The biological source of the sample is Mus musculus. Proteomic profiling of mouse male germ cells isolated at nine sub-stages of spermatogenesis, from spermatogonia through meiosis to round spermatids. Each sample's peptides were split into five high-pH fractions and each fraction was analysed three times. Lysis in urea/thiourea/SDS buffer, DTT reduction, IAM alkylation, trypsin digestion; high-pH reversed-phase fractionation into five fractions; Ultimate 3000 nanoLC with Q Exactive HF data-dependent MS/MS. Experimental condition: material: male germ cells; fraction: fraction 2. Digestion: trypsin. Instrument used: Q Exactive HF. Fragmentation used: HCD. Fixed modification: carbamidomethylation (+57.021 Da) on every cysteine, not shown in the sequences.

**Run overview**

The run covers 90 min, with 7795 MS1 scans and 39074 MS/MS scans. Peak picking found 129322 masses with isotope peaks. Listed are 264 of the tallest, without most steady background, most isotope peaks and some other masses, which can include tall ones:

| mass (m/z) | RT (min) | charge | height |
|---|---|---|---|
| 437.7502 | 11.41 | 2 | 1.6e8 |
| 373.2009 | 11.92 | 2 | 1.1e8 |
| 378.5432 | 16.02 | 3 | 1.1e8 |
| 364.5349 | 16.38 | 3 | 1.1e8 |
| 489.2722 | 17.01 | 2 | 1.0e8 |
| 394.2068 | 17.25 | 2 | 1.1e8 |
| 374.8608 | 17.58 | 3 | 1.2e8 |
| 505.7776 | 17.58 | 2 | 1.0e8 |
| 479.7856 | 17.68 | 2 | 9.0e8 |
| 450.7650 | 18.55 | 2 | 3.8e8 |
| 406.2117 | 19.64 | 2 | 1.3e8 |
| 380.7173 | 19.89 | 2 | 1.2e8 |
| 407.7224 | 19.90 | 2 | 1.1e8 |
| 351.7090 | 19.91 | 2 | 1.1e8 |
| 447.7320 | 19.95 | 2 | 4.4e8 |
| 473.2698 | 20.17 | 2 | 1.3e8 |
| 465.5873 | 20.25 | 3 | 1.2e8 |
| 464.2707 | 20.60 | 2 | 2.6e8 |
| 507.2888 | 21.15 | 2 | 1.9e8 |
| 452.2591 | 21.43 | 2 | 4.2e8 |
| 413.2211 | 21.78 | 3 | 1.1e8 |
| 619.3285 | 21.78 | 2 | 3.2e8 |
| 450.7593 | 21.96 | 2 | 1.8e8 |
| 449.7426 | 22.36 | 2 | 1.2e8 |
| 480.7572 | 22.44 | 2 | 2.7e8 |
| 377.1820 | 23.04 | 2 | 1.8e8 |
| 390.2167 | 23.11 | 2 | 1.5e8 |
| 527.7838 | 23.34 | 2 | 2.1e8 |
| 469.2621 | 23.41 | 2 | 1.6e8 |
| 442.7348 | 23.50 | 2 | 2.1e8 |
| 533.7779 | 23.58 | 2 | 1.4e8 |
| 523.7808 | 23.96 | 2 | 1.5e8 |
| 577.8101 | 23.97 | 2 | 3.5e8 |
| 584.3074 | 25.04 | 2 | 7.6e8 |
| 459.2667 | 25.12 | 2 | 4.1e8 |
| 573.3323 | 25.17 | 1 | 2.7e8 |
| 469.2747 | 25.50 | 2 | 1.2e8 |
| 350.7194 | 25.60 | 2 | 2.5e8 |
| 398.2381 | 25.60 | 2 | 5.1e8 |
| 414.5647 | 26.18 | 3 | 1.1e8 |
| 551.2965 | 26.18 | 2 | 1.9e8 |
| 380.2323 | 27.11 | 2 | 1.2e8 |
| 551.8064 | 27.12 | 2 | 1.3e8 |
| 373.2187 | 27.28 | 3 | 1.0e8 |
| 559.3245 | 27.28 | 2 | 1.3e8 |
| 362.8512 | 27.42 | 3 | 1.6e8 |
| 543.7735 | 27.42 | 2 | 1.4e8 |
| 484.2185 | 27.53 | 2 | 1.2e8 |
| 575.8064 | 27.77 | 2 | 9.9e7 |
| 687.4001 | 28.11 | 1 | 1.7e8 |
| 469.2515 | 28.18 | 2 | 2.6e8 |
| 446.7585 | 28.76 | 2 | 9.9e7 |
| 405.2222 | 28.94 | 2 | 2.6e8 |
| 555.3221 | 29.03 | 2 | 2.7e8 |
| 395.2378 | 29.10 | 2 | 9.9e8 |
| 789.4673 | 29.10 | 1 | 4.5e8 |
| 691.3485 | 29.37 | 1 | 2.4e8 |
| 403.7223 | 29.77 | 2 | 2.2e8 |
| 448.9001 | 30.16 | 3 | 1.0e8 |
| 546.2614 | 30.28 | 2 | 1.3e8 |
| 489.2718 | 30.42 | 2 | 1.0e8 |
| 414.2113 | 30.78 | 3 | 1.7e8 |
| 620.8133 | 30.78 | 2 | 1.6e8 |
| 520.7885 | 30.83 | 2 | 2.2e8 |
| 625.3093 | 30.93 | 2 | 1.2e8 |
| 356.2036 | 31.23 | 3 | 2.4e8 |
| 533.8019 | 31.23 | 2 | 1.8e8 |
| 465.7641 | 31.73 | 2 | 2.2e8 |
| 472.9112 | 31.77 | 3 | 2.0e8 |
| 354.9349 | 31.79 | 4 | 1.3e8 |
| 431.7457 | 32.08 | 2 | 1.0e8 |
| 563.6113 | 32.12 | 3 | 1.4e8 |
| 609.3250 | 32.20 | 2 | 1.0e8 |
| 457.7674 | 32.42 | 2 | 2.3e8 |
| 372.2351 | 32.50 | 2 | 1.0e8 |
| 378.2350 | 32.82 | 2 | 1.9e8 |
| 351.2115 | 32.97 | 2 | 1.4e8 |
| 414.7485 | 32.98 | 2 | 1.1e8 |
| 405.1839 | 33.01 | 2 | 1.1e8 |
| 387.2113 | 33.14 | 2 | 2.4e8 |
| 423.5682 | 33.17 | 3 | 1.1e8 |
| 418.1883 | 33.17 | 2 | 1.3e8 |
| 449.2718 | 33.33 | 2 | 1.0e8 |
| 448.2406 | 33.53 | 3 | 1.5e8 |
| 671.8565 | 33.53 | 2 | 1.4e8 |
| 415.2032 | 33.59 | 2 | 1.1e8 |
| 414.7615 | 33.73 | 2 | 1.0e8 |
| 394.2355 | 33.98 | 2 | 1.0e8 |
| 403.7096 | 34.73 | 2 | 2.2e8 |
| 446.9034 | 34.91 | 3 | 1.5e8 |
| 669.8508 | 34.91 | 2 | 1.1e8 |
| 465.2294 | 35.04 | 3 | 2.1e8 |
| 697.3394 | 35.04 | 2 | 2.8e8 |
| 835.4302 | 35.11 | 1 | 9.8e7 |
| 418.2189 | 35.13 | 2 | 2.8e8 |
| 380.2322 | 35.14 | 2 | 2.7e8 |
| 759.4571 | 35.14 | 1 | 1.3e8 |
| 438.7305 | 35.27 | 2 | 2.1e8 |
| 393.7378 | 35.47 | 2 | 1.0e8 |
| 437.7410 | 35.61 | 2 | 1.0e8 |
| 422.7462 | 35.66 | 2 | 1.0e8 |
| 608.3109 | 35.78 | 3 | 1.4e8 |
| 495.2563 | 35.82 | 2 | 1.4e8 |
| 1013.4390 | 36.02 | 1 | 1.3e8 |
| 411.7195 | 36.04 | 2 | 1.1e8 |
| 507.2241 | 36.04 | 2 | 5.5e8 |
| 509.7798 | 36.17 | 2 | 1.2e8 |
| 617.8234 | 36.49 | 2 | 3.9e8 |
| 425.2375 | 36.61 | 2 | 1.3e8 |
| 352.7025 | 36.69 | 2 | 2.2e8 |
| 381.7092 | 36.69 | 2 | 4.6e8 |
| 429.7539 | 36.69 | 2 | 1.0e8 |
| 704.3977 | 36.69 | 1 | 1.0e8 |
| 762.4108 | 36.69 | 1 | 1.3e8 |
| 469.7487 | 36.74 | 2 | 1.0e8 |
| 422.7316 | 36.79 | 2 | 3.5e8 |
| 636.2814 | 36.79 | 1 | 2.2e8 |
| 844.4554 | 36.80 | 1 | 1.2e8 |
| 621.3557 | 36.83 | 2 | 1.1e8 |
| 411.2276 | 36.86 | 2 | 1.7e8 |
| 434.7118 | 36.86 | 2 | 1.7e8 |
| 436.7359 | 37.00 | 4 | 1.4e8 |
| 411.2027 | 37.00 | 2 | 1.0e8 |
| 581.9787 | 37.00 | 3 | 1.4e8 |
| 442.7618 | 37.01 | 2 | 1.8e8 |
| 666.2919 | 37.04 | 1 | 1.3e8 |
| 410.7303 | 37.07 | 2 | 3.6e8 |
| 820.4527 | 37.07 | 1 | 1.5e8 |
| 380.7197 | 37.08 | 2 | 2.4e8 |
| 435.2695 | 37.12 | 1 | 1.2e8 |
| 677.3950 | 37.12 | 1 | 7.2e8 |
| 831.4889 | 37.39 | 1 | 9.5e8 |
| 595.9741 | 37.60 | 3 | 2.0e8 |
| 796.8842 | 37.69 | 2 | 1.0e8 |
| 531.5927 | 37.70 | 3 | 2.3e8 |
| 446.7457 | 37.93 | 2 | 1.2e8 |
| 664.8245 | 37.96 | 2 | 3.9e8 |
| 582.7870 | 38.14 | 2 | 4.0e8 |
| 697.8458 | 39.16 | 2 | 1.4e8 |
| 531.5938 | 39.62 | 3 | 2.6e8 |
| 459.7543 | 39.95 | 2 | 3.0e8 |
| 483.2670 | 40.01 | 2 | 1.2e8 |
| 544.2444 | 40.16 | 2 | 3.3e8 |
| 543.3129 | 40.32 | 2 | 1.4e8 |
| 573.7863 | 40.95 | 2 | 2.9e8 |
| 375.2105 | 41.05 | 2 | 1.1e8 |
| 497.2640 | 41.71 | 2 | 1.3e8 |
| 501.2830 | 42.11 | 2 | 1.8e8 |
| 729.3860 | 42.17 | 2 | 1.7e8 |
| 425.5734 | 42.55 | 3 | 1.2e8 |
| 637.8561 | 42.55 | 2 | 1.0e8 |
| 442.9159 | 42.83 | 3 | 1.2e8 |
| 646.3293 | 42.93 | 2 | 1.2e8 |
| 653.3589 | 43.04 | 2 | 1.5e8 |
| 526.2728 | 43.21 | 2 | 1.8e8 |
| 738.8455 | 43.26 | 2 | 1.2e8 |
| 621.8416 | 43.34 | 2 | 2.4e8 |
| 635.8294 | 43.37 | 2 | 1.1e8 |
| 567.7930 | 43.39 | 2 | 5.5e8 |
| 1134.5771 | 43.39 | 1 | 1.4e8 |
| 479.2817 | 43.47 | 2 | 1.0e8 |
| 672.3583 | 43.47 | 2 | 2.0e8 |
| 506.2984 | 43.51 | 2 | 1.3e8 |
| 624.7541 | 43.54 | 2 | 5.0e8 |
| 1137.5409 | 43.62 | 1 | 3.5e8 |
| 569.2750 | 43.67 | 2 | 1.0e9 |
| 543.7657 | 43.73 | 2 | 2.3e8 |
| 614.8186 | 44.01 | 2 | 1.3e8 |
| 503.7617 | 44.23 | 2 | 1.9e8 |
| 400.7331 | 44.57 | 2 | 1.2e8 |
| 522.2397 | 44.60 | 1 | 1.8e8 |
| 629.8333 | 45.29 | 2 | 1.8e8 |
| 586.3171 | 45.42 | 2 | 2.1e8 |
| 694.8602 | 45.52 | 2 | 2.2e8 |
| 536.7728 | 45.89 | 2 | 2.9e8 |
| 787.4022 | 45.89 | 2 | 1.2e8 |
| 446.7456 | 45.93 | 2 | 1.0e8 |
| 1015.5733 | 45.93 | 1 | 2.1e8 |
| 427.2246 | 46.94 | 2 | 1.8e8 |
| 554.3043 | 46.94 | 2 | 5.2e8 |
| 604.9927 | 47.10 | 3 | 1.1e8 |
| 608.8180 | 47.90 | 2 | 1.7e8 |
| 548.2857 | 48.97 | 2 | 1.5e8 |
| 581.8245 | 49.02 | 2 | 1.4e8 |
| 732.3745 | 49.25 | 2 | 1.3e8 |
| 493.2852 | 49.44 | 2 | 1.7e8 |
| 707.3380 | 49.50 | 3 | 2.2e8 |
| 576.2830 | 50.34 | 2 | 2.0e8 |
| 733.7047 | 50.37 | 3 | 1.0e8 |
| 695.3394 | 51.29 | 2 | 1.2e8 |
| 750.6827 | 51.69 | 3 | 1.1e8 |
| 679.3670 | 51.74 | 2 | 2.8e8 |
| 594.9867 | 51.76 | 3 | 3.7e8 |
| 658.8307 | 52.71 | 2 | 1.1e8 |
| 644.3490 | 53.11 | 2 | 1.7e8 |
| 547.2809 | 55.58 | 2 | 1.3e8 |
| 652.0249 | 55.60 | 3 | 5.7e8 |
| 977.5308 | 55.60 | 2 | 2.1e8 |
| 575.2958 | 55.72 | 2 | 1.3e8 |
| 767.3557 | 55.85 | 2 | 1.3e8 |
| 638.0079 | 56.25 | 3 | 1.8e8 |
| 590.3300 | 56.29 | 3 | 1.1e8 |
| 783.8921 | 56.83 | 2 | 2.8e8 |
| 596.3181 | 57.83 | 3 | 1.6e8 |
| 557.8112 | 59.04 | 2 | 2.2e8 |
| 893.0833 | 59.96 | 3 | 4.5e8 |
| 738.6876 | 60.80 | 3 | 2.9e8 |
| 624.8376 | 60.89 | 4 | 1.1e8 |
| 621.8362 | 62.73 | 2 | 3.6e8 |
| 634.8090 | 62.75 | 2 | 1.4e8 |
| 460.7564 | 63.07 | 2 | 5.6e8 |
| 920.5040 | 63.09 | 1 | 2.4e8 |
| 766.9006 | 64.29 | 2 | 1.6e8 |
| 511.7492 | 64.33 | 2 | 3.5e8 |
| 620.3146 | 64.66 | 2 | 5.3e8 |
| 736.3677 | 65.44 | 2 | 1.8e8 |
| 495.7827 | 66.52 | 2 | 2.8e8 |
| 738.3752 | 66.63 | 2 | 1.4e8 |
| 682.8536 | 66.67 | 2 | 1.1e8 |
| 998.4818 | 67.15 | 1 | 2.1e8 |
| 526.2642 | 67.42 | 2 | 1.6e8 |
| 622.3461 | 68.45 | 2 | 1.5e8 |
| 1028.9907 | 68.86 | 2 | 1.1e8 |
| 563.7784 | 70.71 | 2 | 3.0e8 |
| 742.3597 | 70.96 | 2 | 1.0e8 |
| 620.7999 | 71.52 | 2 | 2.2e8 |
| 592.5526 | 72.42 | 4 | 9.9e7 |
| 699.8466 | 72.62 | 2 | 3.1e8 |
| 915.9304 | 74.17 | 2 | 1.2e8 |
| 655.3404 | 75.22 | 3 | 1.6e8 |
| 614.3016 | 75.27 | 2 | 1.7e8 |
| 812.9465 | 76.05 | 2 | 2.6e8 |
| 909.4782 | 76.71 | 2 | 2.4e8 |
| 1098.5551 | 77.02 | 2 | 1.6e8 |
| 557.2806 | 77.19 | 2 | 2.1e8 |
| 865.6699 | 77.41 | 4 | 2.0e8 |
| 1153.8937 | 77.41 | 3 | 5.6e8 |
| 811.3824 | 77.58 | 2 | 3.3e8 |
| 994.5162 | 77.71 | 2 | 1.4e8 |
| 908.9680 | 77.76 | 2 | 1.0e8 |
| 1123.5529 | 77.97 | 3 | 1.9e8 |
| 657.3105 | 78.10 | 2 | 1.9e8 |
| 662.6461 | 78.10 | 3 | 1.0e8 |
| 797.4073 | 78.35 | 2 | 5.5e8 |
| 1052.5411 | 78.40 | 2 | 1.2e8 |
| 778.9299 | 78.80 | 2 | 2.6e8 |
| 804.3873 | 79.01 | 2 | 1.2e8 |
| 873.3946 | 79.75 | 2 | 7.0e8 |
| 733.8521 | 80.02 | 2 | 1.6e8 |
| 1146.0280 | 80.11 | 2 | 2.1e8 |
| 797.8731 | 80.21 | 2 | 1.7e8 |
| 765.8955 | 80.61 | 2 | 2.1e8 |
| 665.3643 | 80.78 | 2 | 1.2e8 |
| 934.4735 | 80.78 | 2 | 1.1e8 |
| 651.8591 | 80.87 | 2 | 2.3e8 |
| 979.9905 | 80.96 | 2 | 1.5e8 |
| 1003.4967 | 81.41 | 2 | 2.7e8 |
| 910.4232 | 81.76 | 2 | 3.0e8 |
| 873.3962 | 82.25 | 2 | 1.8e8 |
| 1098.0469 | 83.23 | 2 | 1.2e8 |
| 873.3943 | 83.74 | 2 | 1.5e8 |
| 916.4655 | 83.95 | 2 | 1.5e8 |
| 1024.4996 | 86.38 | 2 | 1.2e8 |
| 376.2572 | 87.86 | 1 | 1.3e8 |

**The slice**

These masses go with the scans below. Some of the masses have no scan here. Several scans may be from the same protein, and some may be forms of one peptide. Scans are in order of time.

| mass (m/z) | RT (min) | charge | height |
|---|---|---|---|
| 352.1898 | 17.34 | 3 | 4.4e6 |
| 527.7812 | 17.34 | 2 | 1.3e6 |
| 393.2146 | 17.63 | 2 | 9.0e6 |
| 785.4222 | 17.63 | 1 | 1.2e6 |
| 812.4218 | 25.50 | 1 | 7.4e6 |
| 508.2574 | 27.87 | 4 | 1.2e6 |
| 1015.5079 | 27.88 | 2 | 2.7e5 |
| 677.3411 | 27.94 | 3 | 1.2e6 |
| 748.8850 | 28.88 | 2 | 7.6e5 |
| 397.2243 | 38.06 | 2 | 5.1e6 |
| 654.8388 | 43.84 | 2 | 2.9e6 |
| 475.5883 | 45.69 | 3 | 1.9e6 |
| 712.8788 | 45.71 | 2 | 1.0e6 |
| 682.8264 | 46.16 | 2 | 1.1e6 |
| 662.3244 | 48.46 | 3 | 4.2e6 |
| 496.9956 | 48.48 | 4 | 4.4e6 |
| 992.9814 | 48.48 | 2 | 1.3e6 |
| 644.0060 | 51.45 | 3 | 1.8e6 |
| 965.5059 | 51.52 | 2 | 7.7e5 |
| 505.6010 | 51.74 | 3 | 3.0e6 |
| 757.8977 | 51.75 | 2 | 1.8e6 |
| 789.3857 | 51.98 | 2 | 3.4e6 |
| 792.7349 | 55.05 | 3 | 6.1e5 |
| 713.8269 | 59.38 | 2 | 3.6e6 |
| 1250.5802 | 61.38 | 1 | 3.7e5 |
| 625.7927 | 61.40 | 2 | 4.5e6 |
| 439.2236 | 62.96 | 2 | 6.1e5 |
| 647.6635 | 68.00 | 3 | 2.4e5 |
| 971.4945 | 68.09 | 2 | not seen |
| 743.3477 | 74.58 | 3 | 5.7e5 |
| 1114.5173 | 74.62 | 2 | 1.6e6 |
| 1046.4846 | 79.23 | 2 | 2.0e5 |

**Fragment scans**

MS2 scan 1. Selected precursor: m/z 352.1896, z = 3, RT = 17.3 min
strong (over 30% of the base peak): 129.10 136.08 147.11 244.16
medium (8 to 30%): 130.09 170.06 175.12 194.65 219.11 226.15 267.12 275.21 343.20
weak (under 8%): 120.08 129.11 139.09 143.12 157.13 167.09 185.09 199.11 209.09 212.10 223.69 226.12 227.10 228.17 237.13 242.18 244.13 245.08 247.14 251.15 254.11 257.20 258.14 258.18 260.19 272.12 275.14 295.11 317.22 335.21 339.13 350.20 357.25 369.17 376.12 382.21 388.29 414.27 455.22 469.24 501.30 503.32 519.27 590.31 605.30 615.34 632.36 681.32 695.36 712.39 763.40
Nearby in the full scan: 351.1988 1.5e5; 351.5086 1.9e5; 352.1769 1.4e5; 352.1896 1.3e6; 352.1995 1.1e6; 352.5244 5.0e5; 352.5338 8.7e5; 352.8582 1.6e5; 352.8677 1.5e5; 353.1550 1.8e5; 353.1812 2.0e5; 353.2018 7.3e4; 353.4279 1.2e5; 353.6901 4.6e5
Peak assignments:
ion	m/z
y1-H2O	129.10
y1	147.11
immonium Y	136.08
y1-NH3	130.09
y3++	194.65
y2	275.21
y5	632.36
b2-NH3	275.14
int MED	376.12
y6	763.40
y3	388.29
y2-NH3	258.18
y4	503.32
y2-H2O	257.20
y7-NH3++	455.22
y6++	382.21
Potential peptides:
1. KYMEDLKK [99%]
Further peaks fit a co-eluting peptide: VKDPNSGLPK (3+), giving b2 228.17, y2 244.16, b3 343.20, y3 357.25, y4 414.27, y5 501.30, y6 615.34, y7 712.39

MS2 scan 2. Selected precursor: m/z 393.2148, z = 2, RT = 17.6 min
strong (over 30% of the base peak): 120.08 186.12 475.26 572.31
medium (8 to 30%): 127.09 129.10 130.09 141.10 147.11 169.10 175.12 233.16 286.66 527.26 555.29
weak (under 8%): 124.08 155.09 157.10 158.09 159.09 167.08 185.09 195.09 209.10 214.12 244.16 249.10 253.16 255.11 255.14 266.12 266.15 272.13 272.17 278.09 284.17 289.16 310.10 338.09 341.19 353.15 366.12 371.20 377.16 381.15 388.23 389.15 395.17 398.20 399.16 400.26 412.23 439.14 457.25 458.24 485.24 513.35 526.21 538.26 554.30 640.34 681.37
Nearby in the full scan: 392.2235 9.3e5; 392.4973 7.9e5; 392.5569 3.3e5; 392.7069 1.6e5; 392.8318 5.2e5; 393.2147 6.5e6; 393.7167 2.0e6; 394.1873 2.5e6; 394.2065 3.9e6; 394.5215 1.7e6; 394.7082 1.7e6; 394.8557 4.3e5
Peak assignments:
ion	m/z
y5	572.31
a2	186.12
y4	475.26
y5++	286.66
y1	175.12
y5-NH3	555.29
y3	388.23
y2-NH3	272.13
b2	214.12
int PS	185.09
y5-H2O	554.30
int PS-CO	157.10
int PS-H2O	167.08
y2	289.16
b4	398.20
y4-NH3	458.24
y1-NH3	158.09
y3-NH3	371.20
y4-H2O	457.25
Potential peptides:
1. NVPSVNR [98%]
Further peaks fit a co-eluting peptide: FLDAGHK (2+), giving y1 147.11, y3 341.19, y4 412.23, y5 527.26, y6 640.34

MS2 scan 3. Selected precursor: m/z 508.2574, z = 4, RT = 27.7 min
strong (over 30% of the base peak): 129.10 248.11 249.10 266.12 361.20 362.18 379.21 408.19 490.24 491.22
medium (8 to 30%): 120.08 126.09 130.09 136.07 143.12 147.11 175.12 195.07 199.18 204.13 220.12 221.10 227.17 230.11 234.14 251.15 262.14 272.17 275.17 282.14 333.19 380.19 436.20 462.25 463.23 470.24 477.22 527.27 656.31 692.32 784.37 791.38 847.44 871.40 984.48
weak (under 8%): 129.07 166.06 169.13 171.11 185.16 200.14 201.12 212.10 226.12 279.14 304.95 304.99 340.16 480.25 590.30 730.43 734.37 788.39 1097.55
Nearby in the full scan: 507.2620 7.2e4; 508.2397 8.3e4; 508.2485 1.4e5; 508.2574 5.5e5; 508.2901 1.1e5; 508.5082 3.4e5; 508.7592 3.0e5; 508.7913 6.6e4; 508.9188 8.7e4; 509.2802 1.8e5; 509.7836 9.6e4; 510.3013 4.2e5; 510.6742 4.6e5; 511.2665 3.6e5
Peak assignments:
ion	m/z
y1	175.12
y5	527.27
y8	871.40
b2	230.11
y6	656.31
y9	984.48
y3	333.19
y4	470.24
y8++	436.20
y7	784.37
b2-H2O	212.10
y10	1097.55
Potential peptides:
1. TQNPQNHLLLSQEGHSAR [99%]

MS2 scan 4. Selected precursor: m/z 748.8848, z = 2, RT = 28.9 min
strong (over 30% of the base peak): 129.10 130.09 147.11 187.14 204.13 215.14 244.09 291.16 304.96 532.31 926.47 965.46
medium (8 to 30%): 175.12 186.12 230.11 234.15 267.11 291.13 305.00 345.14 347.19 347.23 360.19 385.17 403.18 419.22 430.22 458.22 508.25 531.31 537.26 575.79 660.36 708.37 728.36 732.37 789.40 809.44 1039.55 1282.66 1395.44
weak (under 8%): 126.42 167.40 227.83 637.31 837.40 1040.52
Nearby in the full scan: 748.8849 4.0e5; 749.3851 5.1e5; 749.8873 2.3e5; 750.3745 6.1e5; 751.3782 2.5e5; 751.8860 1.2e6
Peak assignments:
ion	m/z
y1-H2O	129.10
y3	291.16
y5	532.31
y1	147.11
y8	926.47
int DQ	244.09
y2	204.13
b2	215.14
a2	187.14
b8	965.46
y1-NH3	130.09
y7	789.40
int TDQ	345.14
b4	458.22
y4	419.22
y9	1039.55
y10-NH3++	575.79
int HE	267.11
y6	660.36
b6	708.37
y11	1282.66
y2-H2O	186.12
int QLHE	508.25
b7	837.40
Potential peptides:
1. ITDQLHEQLQSGK [99%]

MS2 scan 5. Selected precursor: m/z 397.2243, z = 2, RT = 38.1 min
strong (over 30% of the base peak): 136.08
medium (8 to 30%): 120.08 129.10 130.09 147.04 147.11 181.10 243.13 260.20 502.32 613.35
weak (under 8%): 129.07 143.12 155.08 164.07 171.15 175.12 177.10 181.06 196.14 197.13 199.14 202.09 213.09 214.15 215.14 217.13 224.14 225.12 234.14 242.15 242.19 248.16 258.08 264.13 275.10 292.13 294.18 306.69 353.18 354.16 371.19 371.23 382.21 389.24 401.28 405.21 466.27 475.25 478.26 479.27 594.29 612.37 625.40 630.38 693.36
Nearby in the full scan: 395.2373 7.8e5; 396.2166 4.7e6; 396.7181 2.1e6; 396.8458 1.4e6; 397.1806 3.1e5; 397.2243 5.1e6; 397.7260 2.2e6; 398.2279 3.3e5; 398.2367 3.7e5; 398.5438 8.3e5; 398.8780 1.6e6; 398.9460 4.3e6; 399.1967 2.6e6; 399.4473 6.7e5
Peak assignments:
ion	m/z
immonium Y	136.08
y1	147.11
y2	260.20
y1-H2O	129.10
int IE	243.13
y1-NH3	130.09
y6-NH3	613.35
y4	502.32
b3	292.13
int IE-CO	215.14
y3-H2O	371.23
int AGIE	371.19
y6	630.38
int AGI	242.15
y3	389.24
int IE-H2O	225.12
y6-H2O	612.37
y2-H2O	242.19
a3	264.13
int AG	129.07
y6-H2O++	306.69
b4	405.21
Potential peptides:
1. YAGIEIK [65%]
2. YAGLLEK [30%]

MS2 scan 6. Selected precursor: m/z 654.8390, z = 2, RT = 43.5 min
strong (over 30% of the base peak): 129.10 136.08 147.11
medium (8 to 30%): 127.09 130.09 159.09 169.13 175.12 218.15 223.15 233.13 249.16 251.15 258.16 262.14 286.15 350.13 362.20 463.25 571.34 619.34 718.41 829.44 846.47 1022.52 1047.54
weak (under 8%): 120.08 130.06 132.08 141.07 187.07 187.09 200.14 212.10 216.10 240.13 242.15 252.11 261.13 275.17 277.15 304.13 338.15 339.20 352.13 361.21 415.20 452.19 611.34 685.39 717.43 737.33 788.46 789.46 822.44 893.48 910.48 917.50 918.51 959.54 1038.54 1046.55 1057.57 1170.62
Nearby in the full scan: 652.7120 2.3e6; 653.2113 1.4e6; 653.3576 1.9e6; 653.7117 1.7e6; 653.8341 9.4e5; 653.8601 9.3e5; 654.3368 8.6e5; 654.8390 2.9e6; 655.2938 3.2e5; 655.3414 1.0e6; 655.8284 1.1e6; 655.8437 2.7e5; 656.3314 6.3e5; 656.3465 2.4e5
Peak assignments:
ion	m/z
immonium Y	136.08
y1-H2O	129.10
y1	147.11
y6	619.34
y1-NH3	130.09
y7	718.41
b3	350.13
y4	463.25
y3	362.20
y8-NH3	829.44
y8	846.47
int YL-CO	249.16
int LQ	242.15
b2	187.07
y9	959.54
int SQ	216.10
int YL	277.15
y2	275.17
Potential peptides:
1. ADYLQVGVTSQK [99%]

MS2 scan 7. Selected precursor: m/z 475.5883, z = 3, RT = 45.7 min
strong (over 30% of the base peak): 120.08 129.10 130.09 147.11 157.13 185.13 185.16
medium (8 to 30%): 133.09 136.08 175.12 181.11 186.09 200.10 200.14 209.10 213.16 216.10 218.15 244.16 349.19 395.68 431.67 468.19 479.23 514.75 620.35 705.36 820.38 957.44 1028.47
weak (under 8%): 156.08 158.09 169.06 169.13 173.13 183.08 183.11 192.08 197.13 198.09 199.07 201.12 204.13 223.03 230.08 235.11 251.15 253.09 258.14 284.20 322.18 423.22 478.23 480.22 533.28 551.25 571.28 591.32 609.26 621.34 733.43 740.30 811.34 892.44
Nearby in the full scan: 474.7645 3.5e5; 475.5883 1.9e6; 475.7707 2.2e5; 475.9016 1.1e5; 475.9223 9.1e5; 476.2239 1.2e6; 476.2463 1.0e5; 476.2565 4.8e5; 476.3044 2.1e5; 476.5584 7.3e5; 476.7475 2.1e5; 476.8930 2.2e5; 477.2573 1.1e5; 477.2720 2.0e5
Peak assignments:
ion	m/z
a2	157.13
y1-H2O	129.10
y1	147.11
y1-NH3	130.09
int LV-CO	185.16
b2	185.13
y8++	479.23
y7	820.38
int LV	213.16
int AH	209.10
y2	218.15
y9++	514.75
y3	349.19
y8	957.44
y9	1028.47
y6	705.36
int AH-CO	181.11
y2-H2O	200.14
int HN[+0.9840]NI	480.22
y10++	571.28
int N[+0.9840]N	230.08
y2-NH3	201.12
y4	478.23
y5	591.32
int IAH	322.18
b3	284.20
int HN[+0.9840]	253.09
Potential peptides:
1. ALVIAHN[+0.9840]NIEMAK [90%]
2. ALVIAHNN[+0.9840]IEMAK [5%]

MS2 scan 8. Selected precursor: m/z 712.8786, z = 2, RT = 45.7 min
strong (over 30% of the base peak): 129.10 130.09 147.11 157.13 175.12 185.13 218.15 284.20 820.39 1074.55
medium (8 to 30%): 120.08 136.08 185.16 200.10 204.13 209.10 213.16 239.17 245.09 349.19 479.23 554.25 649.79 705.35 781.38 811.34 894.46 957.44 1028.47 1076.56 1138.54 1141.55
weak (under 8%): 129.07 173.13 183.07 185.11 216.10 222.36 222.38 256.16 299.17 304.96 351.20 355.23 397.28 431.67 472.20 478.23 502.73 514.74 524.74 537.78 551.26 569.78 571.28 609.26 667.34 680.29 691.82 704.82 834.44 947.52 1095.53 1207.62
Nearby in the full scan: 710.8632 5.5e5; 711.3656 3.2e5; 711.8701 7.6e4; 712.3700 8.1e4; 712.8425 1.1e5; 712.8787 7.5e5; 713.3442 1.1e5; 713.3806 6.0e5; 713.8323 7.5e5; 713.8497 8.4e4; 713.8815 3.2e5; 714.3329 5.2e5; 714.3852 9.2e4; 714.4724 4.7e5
The same neutral mass as scan 7, in a different charge state and at about the same time. Recurring here: scan 7's y4, y6, y7, y8, y8++, y9, y9++ and y10++.
Peak assignments:
ion	m/z
b2	185.13
b3	284.20
y1-H2O	129.10
a2	157.13
y1	147.11
y7	820.39
y1-NH3	130.09
y2	218.15
y9	1028.47
y8	957.44
y3	349.19
y10	1141.55
y8++	479.23
b10	1076.56
y6	705.35
int AH	209.10
int LV	213.16
int LV-CO	185.16
y9++	514.74
b9	947.52
b8	834.44
y10++	571.28
int N[+0.9840]NIE	472.20
y4	478.23
b4	397.28
b11	1207.62
Potential peptides:
1. ALVIAHN[+0.9840]NIEMAK [95%]
2. ALVIAHNN[+0.9840]IEMAK [5%]

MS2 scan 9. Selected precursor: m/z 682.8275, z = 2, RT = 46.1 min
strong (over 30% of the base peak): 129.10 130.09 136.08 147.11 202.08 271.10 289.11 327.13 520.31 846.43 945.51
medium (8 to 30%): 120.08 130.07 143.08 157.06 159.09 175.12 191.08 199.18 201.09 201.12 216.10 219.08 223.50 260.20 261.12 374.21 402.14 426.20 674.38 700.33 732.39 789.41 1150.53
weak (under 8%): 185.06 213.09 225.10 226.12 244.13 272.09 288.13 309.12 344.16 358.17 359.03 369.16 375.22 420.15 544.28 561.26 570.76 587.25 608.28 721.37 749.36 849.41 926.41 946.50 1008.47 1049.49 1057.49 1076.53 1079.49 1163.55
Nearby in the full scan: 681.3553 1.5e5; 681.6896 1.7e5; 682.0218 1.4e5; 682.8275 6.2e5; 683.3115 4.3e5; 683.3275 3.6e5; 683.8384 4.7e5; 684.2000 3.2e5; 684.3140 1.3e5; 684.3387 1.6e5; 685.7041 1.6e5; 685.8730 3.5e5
Peak assignments:
ion	m/z
y4	520.31
y8	846.43
b2	202.08
b3-H2O	271.10
b3	289.11
y1	147.11
y1-H2O	129.10
immonium Y	136.08
int GGPD	327.13
y9	945.51
y1-NH3	130.09
a3	261.12
y7	789.41
y2	260.20
int PYL	374.21
int SM	219.08
y6	732.39
b4-H2O	402.14
int SM-CO	191.08
int PD	213.09
b4	420.15
b3-NH3	272.09
b2-NH3	185.06
Potential peptides:
1. SNSMVGGPDPYLK [99%]

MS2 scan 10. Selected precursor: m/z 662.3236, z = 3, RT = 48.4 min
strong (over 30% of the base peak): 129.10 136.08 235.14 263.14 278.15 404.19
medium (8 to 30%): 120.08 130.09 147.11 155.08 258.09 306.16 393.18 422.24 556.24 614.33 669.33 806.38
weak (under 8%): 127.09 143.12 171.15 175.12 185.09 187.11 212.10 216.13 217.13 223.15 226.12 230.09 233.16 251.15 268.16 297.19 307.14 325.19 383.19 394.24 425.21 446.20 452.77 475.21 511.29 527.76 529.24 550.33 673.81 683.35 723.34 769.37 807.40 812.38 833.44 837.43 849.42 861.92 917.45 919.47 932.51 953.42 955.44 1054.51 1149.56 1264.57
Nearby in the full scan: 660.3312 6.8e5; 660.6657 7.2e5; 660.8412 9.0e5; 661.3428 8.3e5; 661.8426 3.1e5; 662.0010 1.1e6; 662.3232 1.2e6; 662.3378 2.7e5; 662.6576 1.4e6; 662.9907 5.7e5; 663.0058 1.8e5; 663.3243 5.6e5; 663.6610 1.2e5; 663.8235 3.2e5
Peak assignments:
ion	m/z
immonium Y	136.08
a2	235.14
y1-H2O	129.10
y2	278.15
b2	263.14
y1	147.11
y4	556.24
y1-NH3	130.09
y6	806.38
y3	393.18
y5	669.33
int HIYD	529.24
int IH	251.15
y10	1264.57
y15++	861.92
int VS	187.11
y14++	812.38
int IH-CO	223.15
y9	1149.56
y7	919.47
int SK	216.13
Potential peptides:
1. YVVSGSKDETIHIYDMK [99%]

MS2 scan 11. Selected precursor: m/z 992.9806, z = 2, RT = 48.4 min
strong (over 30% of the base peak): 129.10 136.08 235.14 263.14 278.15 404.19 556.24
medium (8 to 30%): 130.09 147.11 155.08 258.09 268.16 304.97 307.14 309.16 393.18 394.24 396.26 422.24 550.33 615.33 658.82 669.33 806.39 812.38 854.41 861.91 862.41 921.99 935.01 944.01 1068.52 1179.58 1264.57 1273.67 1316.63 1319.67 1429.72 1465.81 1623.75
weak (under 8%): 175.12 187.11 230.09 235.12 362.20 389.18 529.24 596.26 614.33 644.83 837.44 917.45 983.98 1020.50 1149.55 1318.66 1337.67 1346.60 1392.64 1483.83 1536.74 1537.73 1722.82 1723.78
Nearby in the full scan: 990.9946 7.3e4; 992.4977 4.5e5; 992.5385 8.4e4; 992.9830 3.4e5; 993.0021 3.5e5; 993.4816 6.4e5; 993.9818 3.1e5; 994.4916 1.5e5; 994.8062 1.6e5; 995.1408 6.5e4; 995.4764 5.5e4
The same neutral mass as scan 10, at another charge and at about the same time. Recurring here: scan 10's y3, y4, y5, y6, y9, y10, y14++ and y15++.
Peak assignments:
ion	m/z
a2	235.14
b2	263.14
immonium Y	136.08
y2	278.15
y4	556.24
y1-H2O	129.10
y6	806.39
y3	393.18
y1	147.11
y5	669.33
y10	1264.57
b11	1179.58
b15++	854.41
y14	1623.75
y15++ 13C	862.41
y14++	812.38
b12++	658.82
y15++	861.91
y1-NH3	130.09
b13	1429.72
b12	1316.63
y15	1722.82
int HIYD	529.24
b3	362.20
int VS	187.11
prec-H2O++	983.98
y8	1020.50
y13	1536.74
y9	1149.55
Potential peptides:
1. YVVSGSKDETIHIYDMK [99%]

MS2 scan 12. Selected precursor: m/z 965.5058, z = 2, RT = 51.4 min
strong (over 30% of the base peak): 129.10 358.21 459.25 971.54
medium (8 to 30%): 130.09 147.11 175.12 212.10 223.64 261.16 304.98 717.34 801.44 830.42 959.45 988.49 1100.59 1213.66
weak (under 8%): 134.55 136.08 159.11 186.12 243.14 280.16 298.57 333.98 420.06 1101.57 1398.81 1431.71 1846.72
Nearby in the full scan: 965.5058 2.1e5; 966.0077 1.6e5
Peak assignments:
ion	m/z
y3	358.21
y1-H2O	129.10
y4	459.25
y10	971.54
y12	1213.66
int PN	212.10
y2	261.16
y8	801.44
y11	1100.59
y1	147.11
b7	717.34
y1-NH3	130.09
b8	830.42
y14	1398.81
int GK	186.12
y2-H2O	243.14
a2	159.11
Potential peptides:
1. VSESEGKLEGLATAVTPNK [99%]

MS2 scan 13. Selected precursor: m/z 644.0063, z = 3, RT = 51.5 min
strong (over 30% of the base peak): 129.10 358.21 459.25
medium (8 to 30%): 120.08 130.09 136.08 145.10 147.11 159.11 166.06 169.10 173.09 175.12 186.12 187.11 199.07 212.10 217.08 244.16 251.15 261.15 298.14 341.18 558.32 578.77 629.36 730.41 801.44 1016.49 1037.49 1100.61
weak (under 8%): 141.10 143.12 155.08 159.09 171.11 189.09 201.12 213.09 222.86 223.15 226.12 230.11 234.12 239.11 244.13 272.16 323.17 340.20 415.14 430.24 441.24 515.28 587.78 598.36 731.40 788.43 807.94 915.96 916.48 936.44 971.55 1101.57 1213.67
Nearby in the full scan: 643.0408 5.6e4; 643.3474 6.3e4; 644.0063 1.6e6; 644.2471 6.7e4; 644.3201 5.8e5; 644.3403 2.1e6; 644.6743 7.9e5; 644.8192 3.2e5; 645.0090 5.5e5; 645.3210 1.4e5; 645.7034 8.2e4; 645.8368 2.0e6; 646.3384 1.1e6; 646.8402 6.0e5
Same neutral mass as scan 12, at another charge and at about the same time. Recurring here: that scan's y1, y2, y3, y4, y8, y10 and y12.
Peak assignments:
ion	m/z
y3	358.21
y1-H2O	129.10
y4	459.25
a2	159.11
y7	730.41
b2	187.11
y6	629.36
int PN	212.10
int GK	186.12
y5	558.32
y1	147.11
int SE	217.08
y8	801.44
y2	261.15
y3-NH3	341.18
b2-H2O	169.10
b3-H2O	298.14
y1-NH3	130.09
int SE-H2O	199.07
int AT	173.09
int AT-CO	145.10
b10	1016.49
y10	971.55
y12	1213.67
y4-H2O	441.24
int GL-CO	143.12
int SE-CO	189.09
y3-H2O	340.20
int GL	171.11
y2-NH3	244.13
int VT	201.12
y16++	807.94
y18++	915.96
int AT-H2O	155.08
int TAV	272.16
Potential peptides:
1. VSESEGKLEGLATAVTPNK [99%]

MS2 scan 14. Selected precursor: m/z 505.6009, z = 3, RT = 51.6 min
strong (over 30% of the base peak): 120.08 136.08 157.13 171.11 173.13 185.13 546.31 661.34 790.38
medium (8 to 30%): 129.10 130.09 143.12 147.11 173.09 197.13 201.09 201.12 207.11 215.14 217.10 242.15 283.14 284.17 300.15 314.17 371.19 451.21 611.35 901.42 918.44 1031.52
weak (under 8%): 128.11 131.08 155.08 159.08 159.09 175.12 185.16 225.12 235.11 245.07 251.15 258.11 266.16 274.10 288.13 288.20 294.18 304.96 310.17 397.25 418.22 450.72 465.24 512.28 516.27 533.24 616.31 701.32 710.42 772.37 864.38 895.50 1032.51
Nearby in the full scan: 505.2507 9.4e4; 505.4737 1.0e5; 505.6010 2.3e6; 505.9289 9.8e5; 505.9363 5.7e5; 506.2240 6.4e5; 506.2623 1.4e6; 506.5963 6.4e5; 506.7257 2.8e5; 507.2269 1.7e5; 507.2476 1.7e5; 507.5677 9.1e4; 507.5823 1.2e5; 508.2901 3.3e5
Peak assignments:
ion	m/z
a2	157.13
b2	185.13
y5	661.34
y4	546.31
y6	790.38
y7	918.44
y1	147.11
int VAE	300.15
int AVA	242.15
y1-H2O	129.10
y1-NH3	130.09
y7-NH3	901.42
y7-NH3++	451.21
y8	1031.52
int ELQ	371.19
int AEL	314.17
y6-H2O	772.37
y8++	516.27
y7-H2O++	450.72
immonium W	159.09
y10++	616.31
Potential peptides:
1. LAVAELQEN[+0.9840]GRWK [99%]

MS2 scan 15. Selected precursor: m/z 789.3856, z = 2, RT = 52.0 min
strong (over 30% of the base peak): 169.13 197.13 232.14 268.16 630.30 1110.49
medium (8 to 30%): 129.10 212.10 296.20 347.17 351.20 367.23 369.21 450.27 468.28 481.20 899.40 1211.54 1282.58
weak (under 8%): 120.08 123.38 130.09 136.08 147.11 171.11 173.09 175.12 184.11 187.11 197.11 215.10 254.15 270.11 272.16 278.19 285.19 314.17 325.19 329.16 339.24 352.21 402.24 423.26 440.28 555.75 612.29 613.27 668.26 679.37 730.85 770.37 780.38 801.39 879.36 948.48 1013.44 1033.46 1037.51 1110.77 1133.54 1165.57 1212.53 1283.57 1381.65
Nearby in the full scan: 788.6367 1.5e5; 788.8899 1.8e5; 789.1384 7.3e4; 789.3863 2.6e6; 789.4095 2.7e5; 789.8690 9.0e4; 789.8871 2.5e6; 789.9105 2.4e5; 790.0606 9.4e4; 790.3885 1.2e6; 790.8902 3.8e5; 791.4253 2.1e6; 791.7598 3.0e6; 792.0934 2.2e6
Peak assignments:
ion	m/z
y5	630.30
y10	1110.49
y2	232.14
b2	197.13
a2	169.13
int PVA	268.16
y8	899.40
y12	1282.58
b4	367.23
int PVAT	369.21
int PN	212.10
y3	347.17
b5	468.28
b3	296.20
y11	1211.54
int PNPGD	481.20
b5-H2O	450.27
y13	1381.65
y1	175.12
a4	339.24
a5	440.28
y9	1013.44
b3-H2O	278.19
int VA	171.11
y10++	555.75
b7	679.37
int AT	173.09
y14-H2O++	730.85
b10	948.48
y3-H2O	329.16
y5-NH3	613.27
int VAT-H2O	254.15
int PN-CO	184.11
int PGD	270.11
prec-H2O++	780.38
int PGDPWN[+0.9840]	668.26
int VAT	272.16
Potential peptides:
1. VPVATPNPGDPWN[+0.9840]GR [99%]

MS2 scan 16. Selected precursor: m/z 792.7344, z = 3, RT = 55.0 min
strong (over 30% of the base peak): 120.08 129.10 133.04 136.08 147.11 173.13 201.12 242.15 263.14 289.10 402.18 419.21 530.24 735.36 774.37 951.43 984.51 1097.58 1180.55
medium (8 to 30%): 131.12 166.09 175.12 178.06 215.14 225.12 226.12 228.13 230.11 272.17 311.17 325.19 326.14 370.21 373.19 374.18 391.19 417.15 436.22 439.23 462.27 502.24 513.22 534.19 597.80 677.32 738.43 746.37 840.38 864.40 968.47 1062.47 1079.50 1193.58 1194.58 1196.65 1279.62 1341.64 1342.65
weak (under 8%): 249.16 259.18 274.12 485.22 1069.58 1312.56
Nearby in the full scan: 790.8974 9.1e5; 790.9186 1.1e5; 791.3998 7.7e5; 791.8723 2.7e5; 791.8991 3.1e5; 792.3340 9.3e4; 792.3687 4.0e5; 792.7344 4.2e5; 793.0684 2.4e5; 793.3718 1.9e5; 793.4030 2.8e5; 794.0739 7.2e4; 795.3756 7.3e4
Peak assignments:
ion	m/z
y9	951.43
b10	984.51
b8	774.37
y11	1180.55
y7	735.36
b11	1097.58
y1	175.12
y8	864.40
y12	1279.62
y4	462.27
b9++	436.22
y10	1079.50
b12	1196.65
a8	746.37
y10-NH3	1062.47
Potential peptides:
1. RLGDSSSAPLLVTQSEGTDLSSR [99%]

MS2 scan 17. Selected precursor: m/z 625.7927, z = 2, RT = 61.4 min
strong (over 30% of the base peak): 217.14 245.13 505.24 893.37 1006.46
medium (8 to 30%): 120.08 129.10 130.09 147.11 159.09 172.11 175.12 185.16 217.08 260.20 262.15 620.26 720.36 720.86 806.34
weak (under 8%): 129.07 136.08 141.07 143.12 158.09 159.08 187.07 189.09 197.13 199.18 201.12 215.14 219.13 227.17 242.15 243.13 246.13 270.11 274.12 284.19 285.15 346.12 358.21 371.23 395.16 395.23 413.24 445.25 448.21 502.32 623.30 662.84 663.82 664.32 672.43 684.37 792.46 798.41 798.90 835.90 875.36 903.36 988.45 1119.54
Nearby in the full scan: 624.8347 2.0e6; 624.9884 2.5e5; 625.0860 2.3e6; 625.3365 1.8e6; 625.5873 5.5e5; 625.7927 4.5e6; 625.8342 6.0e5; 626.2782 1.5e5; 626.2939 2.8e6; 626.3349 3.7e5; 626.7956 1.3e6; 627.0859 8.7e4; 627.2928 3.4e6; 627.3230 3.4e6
Peak assignments:
ion	m/z
a2	217.14
y8	893.37
b2	245.13
y5	505.24
y9	1006.46
y6	620.26
y7	806.34
y2	262.15
immonium W	159.09
y1	175.12
int LS	201.12
b3	358.21
int LL-CO	199.18
y10	1119.54
int LL	227.17
int SW	274.12
int GE-CO	159.08
y9-H2O	988.45
y7-NH3++	395.16
y8-H2O	875.36
y1-NH3	158.09
int GE	187.07
b4	445.25
y4	448.21
Potential peptides:
1. MLLSWDGGESR [99%]

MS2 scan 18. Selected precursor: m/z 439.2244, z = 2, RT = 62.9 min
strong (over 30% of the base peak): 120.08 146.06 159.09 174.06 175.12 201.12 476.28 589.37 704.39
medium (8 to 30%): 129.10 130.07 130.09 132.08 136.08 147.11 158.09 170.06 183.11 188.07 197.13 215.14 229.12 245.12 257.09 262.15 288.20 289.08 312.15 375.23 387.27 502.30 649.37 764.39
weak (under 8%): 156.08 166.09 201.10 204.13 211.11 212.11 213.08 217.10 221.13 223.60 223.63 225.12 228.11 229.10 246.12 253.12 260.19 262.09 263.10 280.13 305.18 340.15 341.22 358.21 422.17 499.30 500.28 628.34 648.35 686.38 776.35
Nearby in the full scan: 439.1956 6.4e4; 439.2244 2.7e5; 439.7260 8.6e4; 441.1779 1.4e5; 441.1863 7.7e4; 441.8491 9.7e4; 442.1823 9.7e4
Peak assignments:
ion	m/z
y4	476.28
y6	704.39
a1	146.06
y1	175.12
b1	174.06
y5	589.37
y3	375.23
y2-NH3	245.12
y2	262.15
b2	289.08
y1-NH3	158.09
y6-H2O	686.38
y3-NH3	358.21
Potential peptides:
1. [+42.0106]-MDLTLSR [99%]

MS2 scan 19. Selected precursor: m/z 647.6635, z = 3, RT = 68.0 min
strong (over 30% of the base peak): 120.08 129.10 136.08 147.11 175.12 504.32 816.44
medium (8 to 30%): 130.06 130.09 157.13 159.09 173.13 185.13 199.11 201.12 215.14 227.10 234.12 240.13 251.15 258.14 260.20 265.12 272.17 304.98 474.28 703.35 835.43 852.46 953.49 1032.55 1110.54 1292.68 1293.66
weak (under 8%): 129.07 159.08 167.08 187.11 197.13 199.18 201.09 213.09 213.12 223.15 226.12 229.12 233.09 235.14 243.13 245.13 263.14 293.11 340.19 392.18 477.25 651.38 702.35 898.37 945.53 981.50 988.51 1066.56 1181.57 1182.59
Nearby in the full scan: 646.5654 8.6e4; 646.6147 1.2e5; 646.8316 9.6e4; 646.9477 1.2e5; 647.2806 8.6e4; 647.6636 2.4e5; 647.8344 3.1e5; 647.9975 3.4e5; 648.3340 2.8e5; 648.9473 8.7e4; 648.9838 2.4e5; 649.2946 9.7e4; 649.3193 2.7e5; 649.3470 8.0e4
Peak assignments:
ion	m/z
immonium Y	136.08
y1	175.12
y6	816.44
y5	703.35
y7	953.49
y10	1292.68
immonium W	159.09
y3	474.28
b2	258.14
b2-H2O	240.13
y7++	477.25
y8	1066.56
b8	988.51
int EYV	392.18
y11-H2O++	702.35
int PEL	340.19
Potential peptides:
1. KEYVEPELHINDLWR [99%]

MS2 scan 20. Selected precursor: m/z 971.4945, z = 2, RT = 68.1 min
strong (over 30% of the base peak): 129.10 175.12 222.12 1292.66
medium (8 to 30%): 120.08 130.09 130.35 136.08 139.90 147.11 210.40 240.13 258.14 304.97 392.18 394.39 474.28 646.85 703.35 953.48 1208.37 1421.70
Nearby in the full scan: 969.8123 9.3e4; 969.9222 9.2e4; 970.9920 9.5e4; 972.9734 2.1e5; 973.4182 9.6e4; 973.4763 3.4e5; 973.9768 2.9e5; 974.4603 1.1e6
Peak assignments:
ion	m/z
y10	1292.66
y1	175.12
immonium Y	136.08
y11	1421.70
y3	474.28
b2	258.14
y5	703.35
b2-H2O	240.13
y7	953.48
Potential peptides:
1. KEYVEPELHINDLWR at M+1 [99%]

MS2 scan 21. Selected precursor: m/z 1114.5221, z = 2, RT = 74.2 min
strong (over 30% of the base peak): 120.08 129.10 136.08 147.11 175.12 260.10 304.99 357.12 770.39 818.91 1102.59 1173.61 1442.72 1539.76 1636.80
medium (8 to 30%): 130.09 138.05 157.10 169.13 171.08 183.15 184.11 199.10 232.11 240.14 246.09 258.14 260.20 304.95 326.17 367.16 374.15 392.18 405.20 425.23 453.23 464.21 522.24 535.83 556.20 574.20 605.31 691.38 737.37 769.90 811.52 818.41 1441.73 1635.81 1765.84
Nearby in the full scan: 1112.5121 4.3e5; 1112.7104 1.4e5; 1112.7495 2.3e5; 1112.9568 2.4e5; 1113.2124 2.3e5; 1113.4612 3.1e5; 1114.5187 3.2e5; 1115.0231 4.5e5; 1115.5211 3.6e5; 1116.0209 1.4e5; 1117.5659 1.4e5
Peak assignments:
ion	m/z
y1-H2O	129.10
y16	1636.80
y11	1173.61
b3-NH3	357.12
y16++	818.91
y14	1442.72
b2	260.10
y15	1539.76
y1	147.11
y15++	770.39
y10	1102.59
y5	605.31
b3	374.15
y2-H2O	258.14
int MN	246.09
int PPGN[+0.9840]	367.16
a2	232.11
b5-H2O	574.20
int PPPGN[+0.9840]	464.21
y3	405.20
y1-NH3	130.09
Potential peptides:
1. QMNMSPPPGN[+0.9840]AGPVIMSLEEK [95%]

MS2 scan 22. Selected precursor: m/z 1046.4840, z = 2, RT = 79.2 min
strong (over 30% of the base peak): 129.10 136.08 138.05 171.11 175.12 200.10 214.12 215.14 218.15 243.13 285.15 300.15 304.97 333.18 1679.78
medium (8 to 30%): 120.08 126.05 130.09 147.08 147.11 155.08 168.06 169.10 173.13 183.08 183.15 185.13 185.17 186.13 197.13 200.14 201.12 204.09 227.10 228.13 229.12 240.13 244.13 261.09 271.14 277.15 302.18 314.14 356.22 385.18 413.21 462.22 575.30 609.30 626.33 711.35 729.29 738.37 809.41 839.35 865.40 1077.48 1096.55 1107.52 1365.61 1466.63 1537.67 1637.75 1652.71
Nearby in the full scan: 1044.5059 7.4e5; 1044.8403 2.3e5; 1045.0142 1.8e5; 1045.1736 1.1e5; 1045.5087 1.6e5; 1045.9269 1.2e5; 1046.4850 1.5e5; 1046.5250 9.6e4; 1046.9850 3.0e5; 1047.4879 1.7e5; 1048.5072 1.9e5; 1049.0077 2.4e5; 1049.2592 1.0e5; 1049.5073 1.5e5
Peak assignments:
ion	m/z
b2	214.12
immonium Y	136.08
y2	218.15
y1-H2O	129.10
b3	285.15
y15	1679.78
y3	333.18
y1	147.11
int NAQ	314.14
y5	575.30
y2-NH3	201.12
y12	1466.63
y7	809.41
y6	738.37
y1-NH3	130.09
y13	1537.67
b4	413.21
y4	462.22
b7	626.33
int AQA	271.14
int NAQA	385.18
y2-H2O	200.14
b7-NH3	609.30
a2	186.13
Potential peptides:
1. VNAQAAAYEYMAAYIEN[+0.9840]AK [99%]

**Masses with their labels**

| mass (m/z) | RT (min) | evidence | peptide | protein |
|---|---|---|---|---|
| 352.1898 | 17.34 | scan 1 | KYMEDLKK | Pgm2l1 |
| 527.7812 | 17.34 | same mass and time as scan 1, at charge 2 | KYMEDLKK | Pgm2l1 |
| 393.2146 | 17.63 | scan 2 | NVPSVNR | Fam91a1 |
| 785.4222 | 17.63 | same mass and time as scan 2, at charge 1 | NVPSVNR | Fam91a1 |
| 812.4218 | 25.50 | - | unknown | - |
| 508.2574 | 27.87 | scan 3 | TQNPQNHLLLSQEGHSAR | Akap10 |
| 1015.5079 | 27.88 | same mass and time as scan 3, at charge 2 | TQNPQNHLLLSQEGHSAR | Akap10 |
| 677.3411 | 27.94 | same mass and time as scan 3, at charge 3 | TQNPQNHLLLSQEGHSAR | Akap10 |
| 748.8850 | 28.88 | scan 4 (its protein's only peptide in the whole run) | ITDQLHEQLQSGK | Ccdc186 (rests on one peptide) |
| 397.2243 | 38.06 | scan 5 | YAGIEIK (uncertain) | Ago4, if the peptide is right |
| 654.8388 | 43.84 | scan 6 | ADYLQVGVTSQK | Bbs7 |
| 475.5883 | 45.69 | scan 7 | ALVIAHN[+0.9840]NIEMAK (site uncertain) | Cbl |
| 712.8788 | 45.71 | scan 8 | ALVIAHN[+0.9840]NIEMAK (site uncertain) | Cbl |
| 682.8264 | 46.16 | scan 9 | SNSMVGGPDPYLK | Ago4 |
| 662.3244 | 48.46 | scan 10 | YVVSGSKDETIHIYDMK | Pak1ip1 |
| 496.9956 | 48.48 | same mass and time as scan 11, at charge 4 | YVVSGSKDETIHIYDMK | Pak1ip1 |
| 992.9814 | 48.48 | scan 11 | YVVSGSKDETIHIYDMK | Pak1ip1 |
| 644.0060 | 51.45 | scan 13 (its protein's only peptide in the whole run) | VSESEGKLEGLATAVTPNK | Osbpl11 (rests on one peptide) |
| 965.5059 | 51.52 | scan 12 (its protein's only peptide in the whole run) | VSESEGKLEGLATAVTPNK | Osbpl11 (rests on one peptide) |
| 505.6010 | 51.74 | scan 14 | LAVAELQEN[+0.9840]GRWK | Pgm2l1 |
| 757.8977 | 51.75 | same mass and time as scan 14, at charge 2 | LAVAELQEN[+0.9840]GRWK | Pgm2l1 |
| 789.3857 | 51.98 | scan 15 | VPVATPNPGDPWN[+0.9840]GR | Cbl |
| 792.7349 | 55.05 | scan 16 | RLGDSSSAPLLVTQSEGTDLSSR | Akap10 |
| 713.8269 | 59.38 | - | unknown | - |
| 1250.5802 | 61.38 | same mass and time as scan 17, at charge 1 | MLLSWDGGESR | Fam91a1 |
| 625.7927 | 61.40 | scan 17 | MLLSWDGGESR | Fam91a1 |
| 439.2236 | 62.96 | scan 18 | [+42.0106]-MDLTLSR | Bbs7 |
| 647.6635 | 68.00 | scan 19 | KEYVEPELHINDLWR | Supt6h |
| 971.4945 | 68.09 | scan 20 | KEYVEPELHINDLWR at M+1 | Supt6h |
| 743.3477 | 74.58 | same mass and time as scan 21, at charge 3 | QMNMSPPPGN[+0.9840]AGPVIMSLEEK | Pabpn1 |
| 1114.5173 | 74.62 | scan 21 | QMNMSPPPGN[+0.9840]AGPVIMSLEEK | Pabpn1 |
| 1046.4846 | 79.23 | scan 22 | VNAQAAAYEYMAAYIEN[+0.9840]AK | Cops5 |

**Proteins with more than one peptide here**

- Scans 1 and 14: 2 peptides of Glucose 1,6-bisphosphate synthase (Pgm2l1, Q8CAA7). These scans cover residues 238-245 and 338-350 of its 621 residues.
- Scans 2 and 17: 2 peptides of Protein FAM91A1 (Fam91a1, Q3UVG3). These scans cover residues 313-319 and 329-339 of its 837 residues.
- Scans 3 and 16: 2 peptides of A-kinase anchor protein 10, mitochondrial (Akap10, O88845). These scans cover residues 206-246 of its 662 residues.
- Scans 6 and 18: 2 peptides of BBSome complex member BBS7 (Bbs7, Q8K2G4). These scans cover residues 1-19 of its 715 residues.
- Scans 7, 8 and 15: 2 peptides of E3 ubiquitin-protein ligase CBL (Cbl, P22682). These scans cover residues 596-610 and 884-896 of its 913 residues.